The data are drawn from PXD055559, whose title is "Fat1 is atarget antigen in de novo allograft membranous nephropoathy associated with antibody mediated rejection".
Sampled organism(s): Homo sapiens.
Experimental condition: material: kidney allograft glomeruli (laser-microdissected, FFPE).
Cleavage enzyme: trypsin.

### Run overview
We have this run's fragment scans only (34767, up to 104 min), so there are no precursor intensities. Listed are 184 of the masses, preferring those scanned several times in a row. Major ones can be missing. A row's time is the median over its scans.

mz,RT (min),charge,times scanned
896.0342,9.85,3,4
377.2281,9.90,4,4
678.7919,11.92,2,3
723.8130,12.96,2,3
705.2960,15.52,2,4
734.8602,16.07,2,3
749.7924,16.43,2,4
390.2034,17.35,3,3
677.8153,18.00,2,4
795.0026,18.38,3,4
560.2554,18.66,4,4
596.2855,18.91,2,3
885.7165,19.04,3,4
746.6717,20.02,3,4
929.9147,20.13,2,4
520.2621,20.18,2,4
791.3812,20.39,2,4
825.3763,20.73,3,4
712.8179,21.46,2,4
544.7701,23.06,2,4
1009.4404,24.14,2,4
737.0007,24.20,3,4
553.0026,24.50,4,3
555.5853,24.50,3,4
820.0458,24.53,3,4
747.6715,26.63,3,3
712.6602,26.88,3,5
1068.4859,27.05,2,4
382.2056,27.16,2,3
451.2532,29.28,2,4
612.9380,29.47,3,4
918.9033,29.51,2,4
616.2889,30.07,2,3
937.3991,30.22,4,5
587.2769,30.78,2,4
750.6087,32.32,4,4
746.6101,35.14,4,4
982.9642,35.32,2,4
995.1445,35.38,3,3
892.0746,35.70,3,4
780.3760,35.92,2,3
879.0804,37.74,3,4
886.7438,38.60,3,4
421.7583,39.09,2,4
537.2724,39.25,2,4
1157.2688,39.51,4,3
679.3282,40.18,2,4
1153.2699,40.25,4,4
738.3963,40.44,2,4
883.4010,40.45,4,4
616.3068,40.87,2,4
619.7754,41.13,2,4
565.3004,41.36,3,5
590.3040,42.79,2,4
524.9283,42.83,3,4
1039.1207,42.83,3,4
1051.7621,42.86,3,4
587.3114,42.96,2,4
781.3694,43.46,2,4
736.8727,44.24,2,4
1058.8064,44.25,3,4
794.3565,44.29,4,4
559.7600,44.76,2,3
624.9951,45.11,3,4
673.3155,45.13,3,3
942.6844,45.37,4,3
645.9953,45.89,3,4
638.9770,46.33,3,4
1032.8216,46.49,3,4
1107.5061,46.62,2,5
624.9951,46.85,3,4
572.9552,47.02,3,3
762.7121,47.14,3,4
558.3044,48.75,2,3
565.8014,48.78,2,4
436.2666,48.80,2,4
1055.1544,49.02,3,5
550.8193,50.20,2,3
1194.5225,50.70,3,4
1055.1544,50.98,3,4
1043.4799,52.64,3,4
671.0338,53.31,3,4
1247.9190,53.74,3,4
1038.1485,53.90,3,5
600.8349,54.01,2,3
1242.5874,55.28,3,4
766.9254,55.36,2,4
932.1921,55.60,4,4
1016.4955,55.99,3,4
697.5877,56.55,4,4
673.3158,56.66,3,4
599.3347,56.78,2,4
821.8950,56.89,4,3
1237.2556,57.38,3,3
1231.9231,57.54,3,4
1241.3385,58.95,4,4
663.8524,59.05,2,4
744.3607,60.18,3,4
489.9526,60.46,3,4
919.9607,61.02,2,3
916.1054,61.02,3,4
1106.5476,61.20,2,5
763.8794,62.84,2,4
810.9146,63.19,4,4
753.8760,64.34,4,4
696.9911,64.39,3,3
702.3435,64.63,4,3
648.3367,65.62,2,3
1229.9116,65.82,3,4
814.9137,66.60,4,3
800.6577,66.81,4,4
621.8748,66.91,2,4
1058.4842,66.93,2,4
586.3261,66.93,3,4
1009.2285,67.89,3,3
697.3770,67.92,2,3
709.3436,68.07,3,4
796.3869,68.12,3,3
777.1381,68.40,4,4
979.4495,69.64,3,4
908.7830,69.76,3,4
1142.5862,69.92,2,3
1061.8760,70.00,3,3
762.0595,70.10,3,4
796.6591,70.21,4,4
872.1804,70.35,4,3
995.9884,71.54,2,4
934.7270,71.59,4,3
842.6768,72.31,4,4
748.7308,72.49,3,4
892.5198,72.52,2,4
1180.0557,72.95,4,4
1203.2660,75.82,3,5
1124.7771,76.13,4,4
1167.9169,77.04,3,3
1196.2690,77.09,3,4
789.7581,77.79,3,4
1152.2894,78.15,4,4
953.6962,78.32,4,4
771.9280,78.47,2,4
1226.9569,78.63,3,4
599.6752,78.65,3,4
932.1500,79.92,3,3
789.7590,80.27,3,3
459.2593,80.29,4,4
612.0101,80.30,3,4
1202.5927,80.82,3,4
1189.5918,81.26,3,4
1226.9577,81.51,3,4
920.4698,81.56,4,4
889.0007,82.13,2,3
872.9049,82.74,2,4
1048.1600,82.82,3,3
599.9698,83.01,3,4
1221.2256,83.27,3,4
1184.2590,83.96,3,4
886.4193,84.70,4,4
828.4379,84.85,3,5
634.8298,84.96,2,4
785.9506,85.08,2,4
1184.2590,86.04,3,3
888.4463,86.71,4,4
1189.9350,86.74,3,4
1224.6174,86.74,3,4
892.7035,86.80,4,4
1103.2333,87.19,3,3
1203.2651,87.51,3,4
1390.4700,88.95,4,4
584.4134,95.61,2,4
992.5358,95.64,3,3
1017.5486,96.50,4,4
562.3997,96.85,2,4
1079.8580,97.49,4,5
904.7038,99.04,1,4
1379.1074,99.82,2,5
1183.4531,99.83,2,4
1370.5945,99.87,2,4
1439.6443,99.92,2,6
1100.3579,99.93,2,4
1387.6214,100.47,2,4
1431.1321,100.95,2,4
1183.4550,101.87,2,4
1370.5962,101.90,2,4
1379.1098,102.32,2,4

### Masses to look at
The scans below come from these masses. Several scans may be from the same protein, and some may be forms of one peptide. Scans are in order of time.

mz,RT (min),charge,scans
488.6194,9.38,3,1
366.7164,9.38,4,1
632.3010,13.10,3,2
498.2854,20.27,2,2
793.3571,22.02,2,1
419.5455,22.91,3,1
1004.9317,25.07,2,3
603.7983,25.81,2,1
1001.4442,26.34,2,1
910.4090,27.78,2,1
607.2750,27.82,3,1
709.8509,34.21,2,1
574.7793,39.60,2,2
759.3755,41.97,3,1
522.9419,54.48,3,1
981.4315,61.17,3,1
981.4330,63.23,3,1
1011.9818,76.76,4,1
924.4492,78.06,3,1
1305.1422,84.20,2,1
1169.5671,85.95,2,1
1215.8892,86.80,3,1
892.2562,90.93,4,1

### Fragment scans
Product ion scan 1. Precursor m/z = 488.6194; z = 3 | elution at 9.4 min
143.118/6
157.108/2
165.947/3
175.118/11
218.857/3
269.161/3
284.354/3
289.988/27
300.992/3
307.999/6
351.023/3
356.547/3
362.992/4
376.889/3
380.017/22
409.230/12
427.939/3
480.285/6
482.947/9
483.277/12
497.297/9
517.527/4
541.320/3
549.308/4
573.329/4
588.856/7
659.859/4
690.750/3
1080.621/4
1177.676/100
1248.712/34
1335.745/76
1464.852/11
Best candidate: KSAPSTGGVKK[Methyl]PHR (likely); KSAPSTGGVK[Methyl]KPHR (long shot)
The peaks do not settle the modification site.
Marked peaks, taking the likeliest candidate:
mz,ion
175.118,y1+
409.230,y3+
497.297,y9++
1080.621,y10+
1177.676,y11+
1248.712,y12+
1335.745,y13+
157.108,y1-H2O+
659.859,y13-NH3++
269.161,b3-H2O+
482.947,precursor-NH3+++
483.277,precursor-NH3+++ M+1

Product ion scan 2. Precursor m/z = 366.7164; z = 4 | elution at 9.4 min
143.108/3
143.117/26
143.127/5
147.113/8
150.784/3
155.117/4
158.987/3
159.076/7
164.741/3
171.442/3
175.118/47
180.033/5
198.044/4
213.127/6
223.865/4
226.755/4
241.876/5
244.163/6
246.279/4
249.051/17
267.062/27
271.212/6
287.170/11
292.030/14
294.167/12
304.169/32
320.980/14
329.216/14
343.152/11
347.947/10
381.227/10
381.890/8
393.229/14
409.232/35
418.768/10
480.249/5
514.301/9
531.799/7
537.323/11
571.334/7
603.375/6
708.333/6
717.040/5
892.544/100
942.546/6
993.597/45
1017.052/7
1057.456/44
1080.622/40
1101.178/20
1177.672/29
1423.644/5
Best candidate: KSAPSTGGVK[Methyl]KPHR (likely)
Marked peaks:
mz,ion
175.118,y1+
409.232,y3+
537.323,y4+
892.544,y8+
993.597,y9+
1080.622,y10+
1177.672,y11+
393.229,y11+++
287.170,b3+
294.167,y2-H2O+
159.076,int(SA)
271.212,int(K[Methyl]K)

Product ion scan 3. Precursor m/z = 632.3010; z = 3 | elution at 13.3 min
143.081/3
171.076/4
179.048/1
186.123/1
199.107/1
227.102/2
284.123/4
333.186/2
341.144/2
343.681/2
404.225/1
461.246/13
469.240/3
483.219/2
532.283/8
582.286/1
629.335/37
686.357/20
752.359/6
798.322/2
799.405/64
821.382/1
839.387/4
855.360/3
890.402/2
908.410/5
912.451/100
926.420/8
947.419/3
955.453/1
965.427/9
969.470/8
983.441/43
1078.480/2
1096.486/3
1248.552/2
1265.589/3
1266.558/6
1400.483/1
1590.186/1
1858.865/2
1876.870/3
Best candidate: KGP[Oxidation]P[Oxidation]GP[Oxidation]P[Oxidation]GSSGP[Oxidation]P[Oxidation]GPAGATGR (likely)
Marked peaks:
mz,ion
333.186,y3+
404.225,y4+
461.246,y5+
532.283,y6+
629.335,y7+
686.357,y8+
343.681,y8++
799.405,y9+
912.451,y10+
969.470,y11+
186.123,b2+
469.240,b5+
582.286,b6+
752.359,b8+
839.387,b9+
926.420,b10+
983.441,b11+
1096.486,b12+
1266.558,b14+
821.382,b9-H2O+
908.410,b10-H2O+
965.427,b11-H2O+
483.219,b11-H2O++
1078.480,b12-H2O+
1248.552,b14-H2O+
955.453,a11+
143.081,int(GP[Oxidation]-CO)
171.076,int(GP[Oxidation])
199.107,int(P[Oxidation]P[Oxidation]-CO)
227.102,int(P[Oxidation]P[Oxidation])
284.123,int(GP[Oxidation]P[Oxidation])
341.144,int(GP[Oxidation]P[Oxidation]G)

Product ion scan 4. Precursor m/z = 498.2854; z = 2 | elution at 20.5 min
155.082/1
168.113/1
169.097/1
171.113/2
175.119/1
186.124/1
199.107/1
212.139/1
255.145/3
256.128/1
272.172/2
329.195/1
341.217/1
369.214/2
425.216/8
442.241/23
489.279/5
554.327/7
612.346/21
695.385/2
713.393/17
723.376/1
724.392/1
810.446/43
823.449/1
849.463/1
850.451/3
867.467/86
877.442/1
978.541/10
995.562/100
Best candidate: KGPTGLP[Oxidation]GPR (very likely)
Marked peaks:
mz,ion
175.119,y1+
272.172,y2+
329.195,y3+
442.241,y4+
612.346,y6+
713.393,y7+
810.446,y8+
867.467,y9+
186.124,b2+
554.327,b6+
724.392,b8+
255.145,y2-NH3+
425.216,y4-NH3+
695.385,y7-H2O+
849.463,y9-H2O+
168.113,b2-H2O+
169.097,b2-NH3+
489.279,precursor-H2O++
995.562,precursor+
155.082,int(GP)
171.113,int(GL)
199.107,int(PT)
256.128,int(GPT)
369.214,int(PTGL)

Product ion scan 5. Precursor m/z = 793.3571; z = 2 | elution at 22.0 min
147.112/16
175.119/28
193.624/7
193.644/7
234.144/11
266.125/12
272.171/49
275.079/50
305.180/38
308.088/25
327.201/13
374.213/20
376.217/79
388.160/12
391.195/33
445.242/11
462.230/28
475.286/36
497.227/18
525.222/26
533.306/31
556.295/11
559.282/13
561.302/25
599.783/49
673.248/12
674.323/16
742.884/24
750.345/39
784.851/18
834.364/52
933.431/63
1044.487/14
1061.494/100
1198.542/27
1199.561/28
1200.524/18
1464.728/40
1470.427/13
Best candidate: C[Carbamidomethyl]NIHQVC[Carbamidomethyl]HYAQR (near certain)
Marked peaks:
mz,ion
175.119,y1+
374.213,y3+
834.364,y6+
933.431,y7+
1061.494,y8+
1198.542,y9+
599.783,y9++
275.079,b2+
388.160,b3+
525.222,b4+
497.227,a4+
784.851,precursor-NH3++
266.125,int(HQ)

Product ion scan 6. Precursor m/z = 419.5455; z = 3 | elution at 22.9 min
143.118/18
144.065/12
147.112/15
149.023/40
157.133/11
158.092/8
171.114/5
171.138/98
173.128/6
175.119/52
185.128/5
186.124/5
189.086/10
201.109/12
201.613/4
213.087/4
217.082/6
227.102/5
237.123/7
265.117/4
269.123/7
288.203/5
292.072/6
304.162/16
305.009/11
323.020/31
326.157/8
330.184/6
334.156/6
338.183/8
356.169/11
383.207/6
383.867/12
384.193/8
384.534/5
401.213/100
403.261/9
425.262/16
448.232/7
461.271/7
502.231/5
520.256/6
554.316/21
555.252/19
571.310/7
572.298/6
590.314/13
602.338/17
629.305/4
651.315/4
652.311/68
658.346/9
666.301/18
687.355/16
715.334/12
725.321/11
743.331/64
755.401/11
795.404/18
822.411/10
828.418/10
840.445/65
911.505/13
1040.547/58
Best candidate: no confident match

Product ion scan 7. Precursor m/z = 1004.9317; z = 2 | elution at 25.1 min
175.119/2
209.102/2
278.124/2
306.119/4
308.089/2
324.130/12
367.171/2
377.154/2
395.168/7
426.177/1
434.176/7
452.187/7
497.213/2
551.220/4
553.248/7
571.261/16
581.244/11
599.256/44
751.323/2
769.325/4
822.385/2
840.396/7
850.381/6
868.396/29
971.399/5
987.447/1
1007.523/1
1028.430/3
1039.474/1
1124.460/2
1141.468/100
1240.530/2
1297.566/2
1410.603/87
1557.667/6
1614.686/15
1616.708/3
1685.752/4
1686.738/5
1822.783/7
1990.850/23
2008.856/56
Best candidate: EGHAGFP[Oxidation]GVP[Oxidation]GP[Oxidation]P[Oxidation]GHSC[Carbamidomethyl]ER (likely); EGHAGFP[Oxidation]GVP[Oxidation]GPP[Oxidation]GH[Oxidation]SC[Carbamidomethyl]ER (long shot)
The peaks do not settle the modification site.
Marked peaks, taking the likeliest candidate:
mz,ion
175.119,y1+
551.220,y4+
971.399,y8+
1028.430,y9+
1141.468,y10+
1240.530,y11+
1297.566,y12+
1410.603,y13+
1557.667,y14+
1614.686,y15+
1685.752,y16+
1822.783,y17+
324.130,b3+
395.168,b4+
452.187,b5+
599.256,b6+
769.325,b8+
868.396,b9+
306.119,b3-H2O+
377.154,b4-H2O+
434.176,b5-H2O+
581.244,b6-H2O+
751.323,b8-H2O+
850.381,b9-H2O+
367.171,a4+
571.261,a6+
840.396,a9+
2008.856,precursor+
209.102,int(HA)

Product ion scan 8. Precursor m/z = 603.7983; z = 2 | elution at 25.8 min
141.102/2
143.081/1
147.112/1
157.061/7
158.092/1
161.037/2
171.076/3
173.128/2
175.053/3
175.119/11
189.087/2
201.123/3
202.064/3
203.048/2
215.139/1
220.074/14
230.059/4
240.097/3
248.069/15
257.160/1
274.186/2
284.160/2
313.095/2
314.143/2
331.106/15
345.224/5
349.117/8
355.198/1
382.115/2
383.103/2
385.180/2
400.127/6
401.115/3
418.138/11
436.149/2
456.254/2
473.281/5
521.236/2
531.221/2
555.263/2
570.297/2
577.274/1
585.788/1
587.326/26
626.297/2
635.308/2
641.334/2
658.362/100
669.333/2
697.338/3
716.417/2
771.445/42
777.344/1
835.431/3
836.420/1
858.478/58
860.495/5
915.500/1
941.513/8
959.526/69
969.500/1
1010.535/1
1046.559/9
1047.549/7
Best candidate: C[Carbamidomethyl]STSIANQAVR (near certain)
Marked peaks:
mz,ion
175.119,y1+
274.186,y2+
345.224,y3+
473.281,y4+
587.326,y5+
658.362,y6+
771.445,y7+
858.478,y8+
959.526,y9+
1046.559,y10+
248.069,b2+
349.117,b3+
436.149,b4+
158.092,y1-NH3+
257.160,y2-NH3+
456.254,y4-NH3+
570.297,y5-NH3+
641.334,y6-NH3+
941.513,y9-H2O+
230.059,b2-H2O+
331.106,b3-H2O+
418.138,b4-H2O+
531.221,b5-H2O+
220.074,a2+
171.076,int(ST-H2O)
173.128,int(SI-CO)
189.087,int(ST)
201.123,int(SI)
314.143,int(ANQ)
385.180,int(ANQA)

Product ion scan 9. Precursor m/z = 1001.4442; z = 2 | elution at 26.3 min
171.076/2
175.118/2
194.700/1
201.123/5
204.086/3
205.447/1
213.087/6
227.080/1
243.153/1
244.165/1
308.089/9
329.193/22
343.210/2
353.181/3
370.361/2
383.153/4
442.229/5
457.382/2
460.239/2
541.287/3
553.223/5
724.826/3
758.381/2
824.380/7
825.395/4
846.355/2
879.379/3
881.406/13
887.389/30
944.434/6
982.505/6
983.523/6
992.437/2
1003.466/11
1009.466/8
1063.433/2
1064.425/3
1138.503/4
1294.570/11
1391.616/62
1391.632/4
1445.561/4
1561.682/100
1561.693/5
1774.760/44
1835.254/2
Best candidate: DIPDP[Oxidation]GPP[Oxidation]GDQGP[Oxidation]P[Oxidation]GPDGPR (long shot); DIPDP[Oxidation]GPP[Oxidation]GDQGPP[Oxidation]GP[Oxidation]DGPR (long shot)
The peaks do not settle the modification site.
Marked peaks, taking the likeliest candidate:
mz,ion
175.118,y1+
329.193,y3+
824.380,y8+
881.406,y9+
1009.466,y10+
1294.570,y13+
1391.616,y14+
724.826,y15++
1561.682,y16+
887.389,y18++
201.123,a2+
992.437,precursor-H2O++
171.076,int(P[Oxidation]G)
213.087,int(PD)
383.153,int(PDP[Oxidation]G)
553.223,int(P[Oxidation]GPP[Oxidation]GD)

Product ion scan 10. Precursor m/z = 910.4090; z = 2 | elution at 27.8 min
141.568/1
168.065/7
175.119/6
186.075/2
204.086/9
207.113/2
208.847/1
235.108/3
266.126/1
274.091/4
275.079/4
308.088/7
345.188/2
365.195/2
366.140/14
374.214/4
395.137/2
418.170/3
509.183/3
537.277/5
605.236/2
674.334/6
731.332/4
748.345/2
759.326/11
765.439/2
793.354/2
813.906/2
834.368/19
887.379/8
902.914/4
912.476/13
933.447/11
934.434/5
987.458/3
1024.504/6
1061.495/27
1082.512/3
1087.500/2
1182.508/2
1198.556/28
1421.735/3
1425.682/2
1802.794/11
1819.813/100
Against scan 5, this peptide measures about 234.10 Da heavier. The peaks in common include scan 5's y1+, y3+, y6+, y7+, y8+ and y9+. Moved by the same mass: that scan's b2+ to 509.183 (b4+ here), b4+ to 759.326 (b6+ here).
Best candidate: AYC[Carbamidomethyl]NIHQVC[Carbamidomethyl]HYAQR (near certain)
Marked peaks:
mz,ion
175.119,y1+
374.214,y3+
537.277,y4+
674.334,y5+
834.368,y6+
933.447,y7+
1061.495,y8+
1198.556,y9+
1425.682,y11+
793.354,y12++
235.108,b2+
395.137,b3+
509.183,b4+
759.326,b6+
887.379,b7+
605.236,b5-NH3+
207.113,a2+
731.332,a6+
1819.813,precursor+
365.195,int(NIH)

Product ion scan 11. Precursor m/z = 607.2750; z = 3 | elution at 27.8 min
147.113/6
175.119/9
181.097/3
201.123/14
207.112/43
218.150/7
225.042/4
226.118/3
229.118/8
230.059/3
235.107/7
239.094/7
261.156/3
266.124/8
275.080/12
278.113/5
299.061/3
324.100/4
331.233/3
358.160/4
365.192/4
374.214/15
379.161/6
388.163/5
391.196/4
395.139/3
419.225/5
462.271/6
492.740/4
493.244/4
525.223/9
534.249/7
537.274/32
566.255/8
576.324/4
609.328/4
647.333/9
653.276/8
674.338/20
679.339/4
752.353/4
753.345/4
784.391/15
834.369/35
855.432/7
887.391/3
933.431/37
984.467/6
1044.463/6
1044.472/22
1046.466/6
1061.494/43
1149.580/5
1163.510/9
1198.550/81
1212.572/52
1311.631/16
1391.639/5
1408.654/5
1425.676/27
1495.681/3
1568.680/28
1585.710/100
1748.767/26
Same neutral mass as scan 10, at another charge and at about the same time. Recurring here: scan 10's y3+, y4+, y5+, y6+, y7+, y8+, y9+ and y11+.
Best candidate: AYC[Carbamidomethyl]NIHQVC[Carbamidomethyl]HYAQR (near certain)
Marked peaks:
mz,ion
175.119,y1+
374.214,y3+
537.274,y4+
674.338,y5+
834.369,y6+
933.431,y7+
1061.494,y8+
1198.550,y9+
1311.631,y10+
1425.676,y11+
1585.710,y12+
1748.767,y13+
235.107,b2+
395.139,b3+
887.391,b7+
1044.472,y8-NH3+
1408.654,y11-NH3+
1568.680,y12-NH3+
207.112,a2+
266.124,int(HQ)
275.080,int(C[Carbamidomethyl]N)
324.100,int(YC[Carbamidomethyl])
365.192,int(NIH)
388.163,int(C[Carbamidomethyl]NI)
525.223,int(C[Carbamidomethyl]NIH)

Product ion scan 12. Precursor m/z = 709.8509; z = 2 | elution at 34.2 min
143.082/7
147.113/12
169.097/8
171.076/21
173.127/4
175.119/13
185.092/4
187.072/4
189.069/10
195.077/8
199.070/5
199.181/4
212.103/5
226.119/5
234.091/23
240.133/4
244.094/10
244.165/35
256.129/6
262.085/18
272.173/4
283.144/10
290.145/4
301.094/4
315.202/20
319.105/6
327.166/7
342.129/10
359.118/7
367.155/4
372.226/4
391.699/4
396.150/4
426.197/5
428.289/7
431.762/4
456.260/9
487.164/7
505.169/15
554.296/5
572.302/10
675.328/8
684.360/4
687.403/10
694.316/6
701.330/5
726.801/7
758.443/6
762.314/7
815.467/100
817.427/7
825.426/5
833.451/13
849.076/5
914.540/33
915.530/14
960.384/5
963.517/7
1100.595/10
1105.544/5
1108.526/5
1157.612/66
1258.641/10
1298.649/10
Best candidate: C[Carbamidomethyl]TGGEVGATSALAPK (near certain)
Marked peaks:
mz,ion
147.113,y1+
244.165,y2+
315.202,y3+
428.289,y4+
687.403,y7+
758.443,y8+
815.467,y9+
914.540,y10+
1100.595,y12+
1157.612,y13+
1258.641,y14+
262.085,b2+
319.105,b3+
505.169,b5+
301.094,b3-H2O+
487.164,b5-H2O+
234.091,a2+
701.330,precursor-NH3++
169.097,int(AP)
187.072,int(GE)
244.094,int(GGE)

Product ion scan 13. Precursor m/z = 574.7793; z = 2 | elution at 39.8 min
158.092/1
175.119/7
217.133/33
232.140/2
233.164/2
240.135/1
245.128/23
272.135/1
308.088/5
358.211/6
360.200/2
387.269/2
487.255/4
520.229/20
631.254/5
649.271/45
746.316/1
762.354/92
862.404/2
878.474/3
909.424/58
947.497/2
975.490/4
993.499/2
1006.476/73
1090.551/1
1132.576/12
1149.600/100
Best candidate: AAPFLEC[Carbamidomethyl]QGR (near certain)
Marked peaks:
mz,ion
175.119,y1+
232.140,y2+
360.200,y3+
520.229,y4+
649.271,y5+
762.354,y6+
909.424,y7+
1006.476,y8+
240.135,b3+
158.092,y1-NH3+
217.133,int(PF-CO)
245.128,int(PF)
358.211,int(PFL)
487.255,int(PFLE)
Probable co-eluting peptide: RDSFQEVLR (2+), giving b2+ 272.135, y3+ 387.269, b7+ 862.404, y7+ 878.474, b8+ 975.490, y8+ 993.499

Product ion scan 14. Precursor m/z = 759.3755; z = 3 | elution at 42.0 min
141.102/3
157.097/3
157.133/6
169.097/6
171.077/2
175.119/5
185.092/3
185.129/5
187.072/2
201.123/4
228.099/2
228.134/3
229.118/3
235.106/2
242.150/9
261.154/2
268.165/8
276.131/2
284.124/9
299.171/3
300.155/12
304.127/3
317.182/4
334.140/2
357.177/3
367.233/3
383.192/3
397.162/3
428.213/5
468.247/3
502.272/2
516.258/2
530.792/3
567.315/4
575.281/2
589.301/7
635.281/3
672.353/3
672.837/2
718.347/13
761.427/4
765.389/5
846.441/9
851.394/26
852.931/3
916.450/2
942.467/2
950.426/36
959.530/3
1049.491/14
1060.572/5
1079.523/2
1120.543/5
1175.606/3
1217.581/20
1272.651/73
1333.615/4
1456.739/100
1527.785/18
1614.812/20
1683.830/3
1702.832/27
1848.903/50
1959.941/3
Best candidate: ADLQFSSAP[Oxidation]APDTLKESQAQR (very likely)
Marked peaks:
mz,ion
175.119,y1+
502.272,y4+
589.301,y5+
718.347,y6+
846.441,y7+
959.530,y8+
1060.572,y9+
530.792,y9++
1175.606,y10+
1272.651,y11+
672.353,y12++
1456.739,y13+
1527.785,y14+
1614.812,y15+
1848.903,y17+
187.072,b2+
300.155,b3+
428.213,b4+
575.281,b5+
1683.830,y16-H2O+
916.450,y17-NH3++
1959.941,y18-NH3+
141.102,int(AP-CO)
157.097,int(AP[Oxidation]-CO)
169.097,int(AP)
185.092,int(AP[Oxidation])
201.123,int(DL-CO)
229.118,int(DL)
235.106,int(FS)
242.150,int(LQ)
284.124,int(APD)
357.177,int(DLQ)

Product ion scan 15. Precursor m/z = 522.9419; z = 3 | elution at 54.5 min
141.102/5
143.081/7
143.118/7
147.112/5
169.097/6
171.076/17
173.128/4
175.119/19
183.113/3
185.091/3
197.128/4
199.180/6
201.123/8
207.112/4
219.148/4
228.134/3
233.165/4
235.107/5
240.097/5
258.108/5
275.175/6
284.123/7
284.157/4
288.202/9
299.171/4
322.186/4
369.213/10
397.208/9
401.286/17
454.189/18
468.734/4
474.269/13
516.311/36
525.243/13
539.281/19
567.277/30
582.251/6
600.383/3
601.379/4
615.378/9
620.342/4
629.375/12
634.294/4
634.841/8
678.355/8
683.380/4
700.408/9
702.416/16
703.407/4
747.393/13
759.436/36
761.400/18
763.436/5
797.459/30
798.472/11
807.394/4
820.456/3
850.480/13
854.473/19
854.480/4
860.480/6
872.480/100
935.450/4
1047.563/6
Best candidate: GAP[Oxidation]GP[Oxidation]P[Oxidation]GLP[Oxidation]GSVDLLR (likely)
Marked peaks:
mz,ion
175.119,y1+
288.202,y2+
401.286,y3+
516.311,y4+
615.378,y5+
702.416,y6+
759.436,y7+
872.480,y8+
634.841,y12++
582.251,b7+
854.473,y8-H2O+
240.097,int(P[Oxidation]GS-H2O)
258.108,int(P[Oxidation]GS)
284.123,int(P[Oxidation]GP[Oxidation])
284.157,int(P[Oxidation]GL)
397.208,int(P[Oxidation]P[Oxidation]GL)
454.189,int(P[Oxidation]GP[Oxidation]P[Oxidation]G)
567.277,int(P[Oxidation]GP[Oxidation]P[Oxidation]GL)

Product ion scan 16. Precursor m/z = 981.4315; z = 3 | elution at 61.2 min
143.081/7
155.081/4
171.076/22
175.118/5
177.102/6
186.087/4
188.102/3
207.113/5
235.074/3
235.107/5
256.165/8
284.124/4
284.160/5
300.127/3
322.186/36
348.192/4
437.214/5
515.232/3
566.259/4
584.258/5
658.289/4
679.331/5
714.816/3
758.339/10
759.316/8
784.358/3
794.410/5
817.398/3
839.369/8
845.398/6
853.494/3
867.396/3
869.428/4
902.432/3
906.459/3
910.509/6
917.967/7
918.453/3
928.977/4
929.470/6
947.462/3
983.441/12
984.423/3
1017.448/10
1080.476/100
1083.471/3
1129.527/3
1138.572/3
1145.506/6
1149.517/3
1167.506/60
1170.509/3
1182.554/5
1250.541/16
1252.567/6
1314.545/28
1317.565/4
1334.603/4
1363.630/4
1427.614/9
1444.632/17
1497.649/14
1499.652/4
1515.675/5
Best candidate: SFLMHTGAGDQGGGQALM[Oxidation]SPGSC[Carbamidomethyl]LEDFR (near certain)
Marked peaks:
mz,ion
175.118,y1+
322.186,y2+
437.214,y3+
566.259,y4+
679.331,y5+
839.369,y6+
983.441,y8+
1080.476,y9+
1167.506,y10+
584.258,y10++
1314.545,y11+
1427.614,y12+
235.107,b2+
348.192,b3+
845.398,b8+
902.432,b9+
1017.448,b10+
1145.506,b11+
1444.632,b15+
1515.675,b16+
758.339,b16++
1149.517,y10-H2O+
1250.541,y11-CH4SO+
1363.630,y12-CH4SO+
1497.649,b16-H2O+
207.113,a2+
817.398,a8+
155.081,int(PG)
186.087,int(QG)
235.074,int(M[Oxidation]S)
300.127,int(QGGG)
515.232,int(PGSC[Carbamidomethyl]L)

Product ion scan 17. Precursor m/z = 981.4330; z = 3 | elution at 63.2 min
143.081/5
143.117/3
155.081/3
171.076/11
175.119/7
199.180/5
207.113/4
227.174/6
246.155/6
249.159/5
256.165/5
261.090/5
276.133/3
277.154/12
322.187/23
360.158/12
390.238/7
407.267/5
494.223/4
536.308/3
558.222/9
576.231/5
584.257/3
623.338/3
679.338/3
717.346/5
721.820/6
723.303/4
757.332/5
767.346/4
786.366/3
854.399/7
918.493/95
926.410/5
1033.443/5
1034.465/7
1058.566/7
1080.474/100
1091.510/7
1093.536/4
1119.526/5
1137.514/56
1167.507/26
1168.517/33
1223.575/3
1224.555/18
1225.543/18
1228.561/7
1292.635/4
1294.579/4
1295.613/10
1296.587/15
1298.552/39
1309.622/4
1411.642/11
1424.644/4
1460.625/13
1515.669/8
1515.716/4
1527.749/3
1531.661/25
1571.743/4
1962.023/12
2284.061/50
The same precursor as scan 16, but 2 min later. A modification may sit on another residue here, which would move the fragments between the two sites. The peaks in common include scan 16's y1+, y2+, y5+, y9+, y10+ and y10++.
Best candidate: SFLM[Oxidation]HTGAGDQGGGQALMSPGSC[Carbamidomethyl]LEDFR (very likely)
Marked peaks:
mz,ion
175.119,y1+
322.187,y2+
679.338,y5+
926.410,y7+
1080.474,y9+
1167.507,y10+
584.257,y10++
1298.552,y11+
1411.642,y12+
1224.555,y24++
1033.443,b10+
1460.625,b15+
1531.661,b16+
721.820,b15-H2O++
757.332,b16-H2O++
207.113,a2+
1168.517,y10+ M+1

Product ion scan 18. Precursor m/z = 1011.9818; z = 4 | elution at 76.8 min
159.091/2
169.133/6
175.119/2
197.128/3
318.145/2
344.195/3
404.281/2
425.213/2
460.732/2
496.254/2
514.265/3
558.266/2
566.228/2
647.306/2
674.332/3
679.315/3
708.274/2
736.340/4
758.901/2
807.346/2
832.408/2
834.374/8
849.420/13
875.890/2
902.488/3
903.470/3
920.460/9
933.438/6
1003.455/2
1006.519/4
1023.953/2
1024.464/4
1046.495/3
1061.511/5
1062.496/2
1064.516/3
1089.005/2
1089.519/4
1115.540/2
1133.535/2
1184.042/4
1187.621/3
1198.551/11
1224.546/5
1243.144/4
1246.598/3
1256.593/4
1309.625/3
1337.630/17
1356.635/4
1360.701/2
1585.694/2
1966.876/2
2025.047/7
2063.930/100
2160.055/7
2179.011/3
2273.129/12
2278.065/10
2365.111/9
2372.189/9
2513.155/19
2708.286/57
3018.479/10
Relative to scan 10, the neutral mass is about 2225.09 Da heavier. Recurring here: scan 10's y1+, y5+, y6+, y7+, y8+ and y9+.
Best candidate: AHNQDLGLAGSC[Carbamidomethyl]LPVFSTLPFAYC[Carbamidomethyl]NIHQVC[Carbamidomethyl]HYAQR (near certain)
Marked peaks:
mz,ion
175.119,y1+
674.332,y5+
834.374,y6+
933.438,y7+
1061.511,y8+
1198.551,y9+
1585.694,y12+
1966.876,y15+
2063.930,y16+
1089.005,y17++
2278.065,y18+
2365.111,y19+
1256.593,y20++
2708.286,y22+
566.228,b5+
679.315,b6+
736.340,b7+
849.420,b8+
425.213,b8++
920.460,b9+
460.732,b9++
1064.516,b11+
1224.546,b12+
1337.630,b13+
1023.953,y16-NH3++
832.408,b8-NH3+
1046.495,b11-H2O+
1309.625,a13+
169.133,int(PV-CO)
197.128,int(PV)
344.195,int(PVF)
1024.464,y16-NH3++ M+1

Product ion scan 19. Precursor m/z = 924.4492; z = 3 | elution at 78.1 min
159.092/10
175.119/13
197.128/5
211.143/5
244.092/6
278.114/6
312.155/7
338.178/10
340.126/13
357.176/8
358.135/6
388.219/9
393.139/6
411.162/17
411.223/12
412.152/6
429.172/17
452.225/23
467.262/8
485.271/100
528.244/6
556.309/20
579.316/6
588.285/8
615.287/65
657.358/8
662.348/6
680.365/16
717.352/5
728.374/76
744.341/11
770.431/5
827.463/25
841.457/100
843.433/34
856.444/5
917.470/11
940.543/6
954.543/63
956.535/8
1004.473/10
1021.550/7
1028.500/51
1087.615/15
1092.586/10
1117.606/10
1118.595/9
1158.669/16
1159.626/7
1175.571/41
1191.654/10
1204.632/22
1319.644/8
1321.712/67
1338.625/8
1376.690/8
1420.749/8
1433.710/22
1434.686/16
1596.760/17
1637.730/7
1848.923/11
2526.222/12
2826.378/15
Best candidate: VPVDPATYGQFYGGDSYIILYNYR (near certain)
Marked peaks:
mz,ion
175.119,y1+
338.178,y2+
452.225,y3+
615.287,y4+
728.374,y5+
841.457,y6+
954.543,y7+
1117.606,y8+
1204.632,y9+
1319.644,y10+
1376.690,y11+
1433.710,y12+
717.352,y12++
1596.760,y13+
197.128,b2+
411.223,b4+
579.316,b6+
680.365,b7+
843.433,b8+
1028.500,b10+
1175.571,b11+
1338.625,b12+
662.348,b7-H2O+
1434.686,b14-H2O+
1637.730,b16-NH3+
278.114,int(YN)
312.155,int(PVD)
393.139,int(YGGD)

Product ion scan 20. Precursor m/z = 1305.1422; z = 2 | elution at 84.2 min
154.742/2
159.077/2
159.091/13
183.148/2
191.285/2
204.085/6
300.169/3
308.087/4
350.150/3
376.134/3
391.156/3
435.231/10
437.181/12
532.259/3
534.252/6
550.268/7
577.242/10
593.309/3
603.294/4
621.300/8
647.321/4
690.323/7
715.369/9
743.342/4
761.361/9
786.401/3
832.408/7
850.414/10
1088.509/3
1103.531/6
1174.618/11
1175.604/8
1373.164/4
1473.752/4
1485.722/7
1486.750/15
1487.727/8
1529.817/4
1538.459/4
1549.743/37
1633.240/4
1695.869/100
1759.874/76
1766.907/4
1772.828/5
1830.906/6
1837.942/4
Best candidate: SYWLASAAPLPMM[Oxidation]PLSEEAIRPY (toss-up); SYWLASAAPLPM[Oxidation]MPLSEEAIRPY (long shot); SYWLASAAPLP[Oxidation]MMPLSEEAIRPY (long shot)
The peaks do not settle the modification site.
Marked peaks, taking the likeliest candidate:
mz,ion
435.231,y3+
1174.618,y10+
1549.743,y13+
1759.874,y15+
1830.906,y16+
437.181,b3+
550.268,b4+
621.300,b5+
850.414,b8+
1695.869,y15-CH4SO+
1766.907,y16-CH4SO+
1837.942,y17-CH4SO+
532.259,b4-H2O+
603.294,b5-H2O+
690.323,b6-H2O+
761.361,b7-H2O+
832.408,b8-H2O+
593.309,a5+
159.077,int(AS)
300.169,int(WL)
350.150,int(YW)
376.134,int(PMM[Oxidation])
159.091,Imm-W

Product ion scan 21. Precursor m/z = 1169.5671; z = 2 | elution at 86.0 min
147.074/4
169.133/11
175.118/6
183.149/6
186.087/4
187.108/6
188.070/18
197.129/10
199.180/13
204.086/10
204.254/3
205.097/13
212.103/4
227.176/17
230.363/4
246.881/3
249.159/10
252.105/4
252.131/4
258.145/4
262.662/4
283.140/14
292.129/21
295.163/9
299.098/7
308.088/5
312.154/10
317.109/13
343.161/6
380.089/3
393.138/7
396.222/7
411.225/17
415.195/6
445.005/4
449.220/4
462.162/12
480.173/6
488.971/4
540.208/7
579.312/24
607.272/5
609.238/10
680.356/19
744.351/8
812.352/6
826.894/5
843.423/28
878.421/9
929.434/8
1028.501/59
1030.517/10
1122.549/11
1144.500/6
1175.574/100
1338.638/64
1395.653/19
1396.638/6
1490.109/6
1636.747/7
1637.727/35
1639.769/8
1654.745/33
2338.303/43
Against scan 19, the neutral mass is about 433.21 Da lighter. The peaks in common include scan 19's b2+, b4+, b6+, b7+, b8+, b10+, b11+ and b12+. Moved by the same mass: that scan's y5+ to 295.163 (y2+ here).
Best candidate: VPVDPATYGQFYGGDSYIILY (near certain)
Marked peaks:
mz,ion
295.163,y2+
197.129,b2+
411.225,b4+
579.312,b6+
680.356,b7+
843.423,b8+
1028.501,b10+
1175.574,b11+
1338.638,b12+
1395.653,b13+
1654.745,b16+
1636.747,b16-H2O+
1637.727,b16-NH3+
169.133,a2+
186.087,int(GQ)
199.180,int(II-CO)
227.176,int(II)
312.154,int(PVD)
317.109,int(GGDS)
393.138,int(YGGD)

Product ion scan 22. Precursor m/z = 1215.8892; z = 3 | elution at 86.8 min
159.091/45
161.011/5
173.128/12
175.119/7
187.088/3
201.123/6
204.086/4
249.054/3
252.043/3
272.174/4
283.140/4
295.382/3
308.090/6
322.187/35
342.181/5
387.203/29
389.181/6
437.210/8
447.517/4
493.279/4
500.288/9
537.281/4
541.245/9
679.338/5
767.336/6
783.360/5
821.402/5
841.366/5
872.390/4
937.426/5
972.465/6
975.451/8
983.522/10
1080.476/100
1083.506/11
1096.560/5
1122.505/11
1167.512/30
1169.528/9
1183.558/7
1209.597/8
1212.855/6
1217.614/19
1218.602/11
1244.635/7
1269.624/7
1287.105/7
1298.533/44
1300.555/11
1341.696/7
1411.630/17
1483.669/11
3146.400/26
Compared with scan 17, the neutral mass is about 703.37 Da heavier. The peaks in common include scan 17's y1+, y2+, y5+, y9+, y10+, y11+ and y12+.
Best candidate: SLWIGYSFLMHTGAGDQGGGQALMSPGSC[Carbamidomethyl]LEDFR (very likely)
Marked peaks:
mz,ion
175.119,y1+
322.187,y2+
437.210,y3+
679.338,y5+
1080.476,y9+
1167.512,y10+
1298.533,y11+
1411.630,y12+
3146.400,y30+
201.123,b2+
387.203,b3+
500.288,b4+
173.128,a2+
159.091,Imm-W

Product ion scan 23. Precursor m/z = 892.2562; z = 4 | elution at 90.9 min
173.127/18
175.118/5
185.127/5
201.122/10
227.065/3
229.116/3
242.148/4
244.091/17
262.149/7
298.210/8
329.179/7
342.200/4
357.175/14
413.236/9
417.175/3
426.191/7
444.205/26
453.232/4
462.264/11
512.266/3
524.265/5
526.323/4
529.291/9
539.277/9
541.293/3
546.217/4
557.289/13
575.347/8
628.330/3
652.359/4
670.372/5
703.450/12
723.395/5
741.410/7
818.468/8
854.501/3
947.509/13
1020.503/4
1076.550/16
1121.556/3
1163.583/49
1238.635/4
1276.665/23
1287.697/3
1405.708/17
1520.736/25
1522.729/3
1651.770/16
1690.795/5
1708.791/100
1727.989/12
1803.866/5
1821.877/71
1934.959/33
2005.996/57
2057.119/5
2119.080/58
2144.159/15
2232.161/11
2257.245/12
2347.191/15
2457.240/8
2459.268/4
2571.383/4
Best candidate: VLQEGLLQLDSILSSLEPLHRPIESPGGSVLLR (long shot)
Marked peaks:
mz,ion
175.118,y1+
1727.989,y16+
2057.119,y19+
2144.159,y20+
2257.245,y21+
453.232,b4-NH3+

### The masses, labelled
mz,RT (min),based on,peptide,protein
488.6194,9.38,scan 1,KSAPSTGGVKK[Methyl]PHR (site uncertain),H3-3A
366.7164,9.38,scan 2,KSAPSTGGVK[Methyl]KPHR (uncertain),"H3-3A, if the peptide is right"
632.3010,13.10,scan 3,KGP[Oxidation]P[Oxidation]GP[Oxidation]P[Oxidation]GSSGP[Oxidation]P[Oxidation]GPAGATGR (uncertain),"COL4A4, if the peptide is right"
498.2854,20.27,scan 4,KGPTGLP[Oxidation]GPR,COL4A4
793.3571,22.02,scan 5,C[Carbamidomethyl]NIHQVC[Carbamidomethyl]HYAQR,COL4A4
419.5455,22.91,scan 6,unassigned,-
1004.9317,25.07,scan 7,EGHAGFP[Oxidation]GVP[Oxidation]GP[Oxidation]P[Oxidation]GHSC[Carbamidomethyl]ER (uncertain),"COL4A4, if the peptide is right"
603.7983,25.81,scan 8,C[Carbamidomethyl]STSIANQAVR,PDLIM2
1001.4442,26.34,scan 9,DIPDP[Oxidation]GPP[Oxidation]GDQGP[Oxidation]P[Oxidation]GPDGPR (only a guess),"COL4A4, if the peptide is right"
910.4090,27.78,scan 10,AYC[Carbamidomethyl]NIHQVC[Carbamidomethyl]HYAQR,COL4A4
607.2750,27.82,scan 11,AYC[Carbamidomethyl]NIHQVC[Carbamidomethyl]HYAQR,COL4A4
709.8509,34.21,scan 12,C[Carbamidomethyl]TGGEVGATSALAPK,RPL12
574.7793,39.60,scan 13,AAPFLEC[Carbamidomethyl]QGR,COL4A4
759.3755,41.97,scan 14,ADLQFSSAP[Oxidation]APDTLKESQAQR,COL4A4
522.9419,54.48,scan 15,GAP[Oxidation]GP[Oxidation]P[Oxidation]GLP[Oxidation]GSVDLLR (uncertain),"COL4A4, if the peptide is right"
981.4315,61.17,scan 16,SFLMHTGAGDQGGGQALM[Oxidation]SPGSC[Carbamidomethyl]LEDFR,COL4A4
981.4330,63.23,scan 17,SFLM[Oxidation]HTGAGDQGGGQALMSPGSC[Carbamidomethyl]LEDFR,COL4A4
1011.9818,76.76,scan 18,AHNQDLGLAGSC[Carbamidomethyl]LPVFSTLPFAYC[Carbamidomethyl]NIHQVC[Carbamidomethyl]HYAQR,COL4A4
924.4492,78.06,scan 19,VPVDPATYGQFYGGDSYIILYNYR,GSN
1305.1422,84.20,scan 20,SYWLASAAPLPMM[Oxidation]PLSEEAIRPY (site uncertain),COL4A4
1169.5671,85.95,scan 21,VPVDPATYGQFYGGDSYIILY,GSN
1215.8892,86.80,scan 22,SLWIGYSFLMHTGAGDQGGGQALMSPGSC[Carbamidomethyl]LEDFR,COL4A4
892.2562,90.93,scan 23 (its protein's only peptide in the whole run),VLQEGLLQLDSILSSLEPLHRPIESPGGSVLLR (only a guess),"HUWE1, if the peptide is right (rests on one peptide)"

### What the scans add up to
- Scans 4, 5, 10, 11, 13, 14, 16, 17, 18, 20 and 22: 9 peptides of Collagen alpha-4(IV) chain (COL4A4, P53420). These scans cover residues 1354-1363, 1502-1536, 1540-1562, 1594-1637 and 1657-1677 of its 1690 residues. Scans 3, 7, 9 and 15 may belong here too.
- Scans 19 and 21: 2 peptides of Gelsolin (GSN, P06396). These scans cover residues 458-481 of its 782 residues.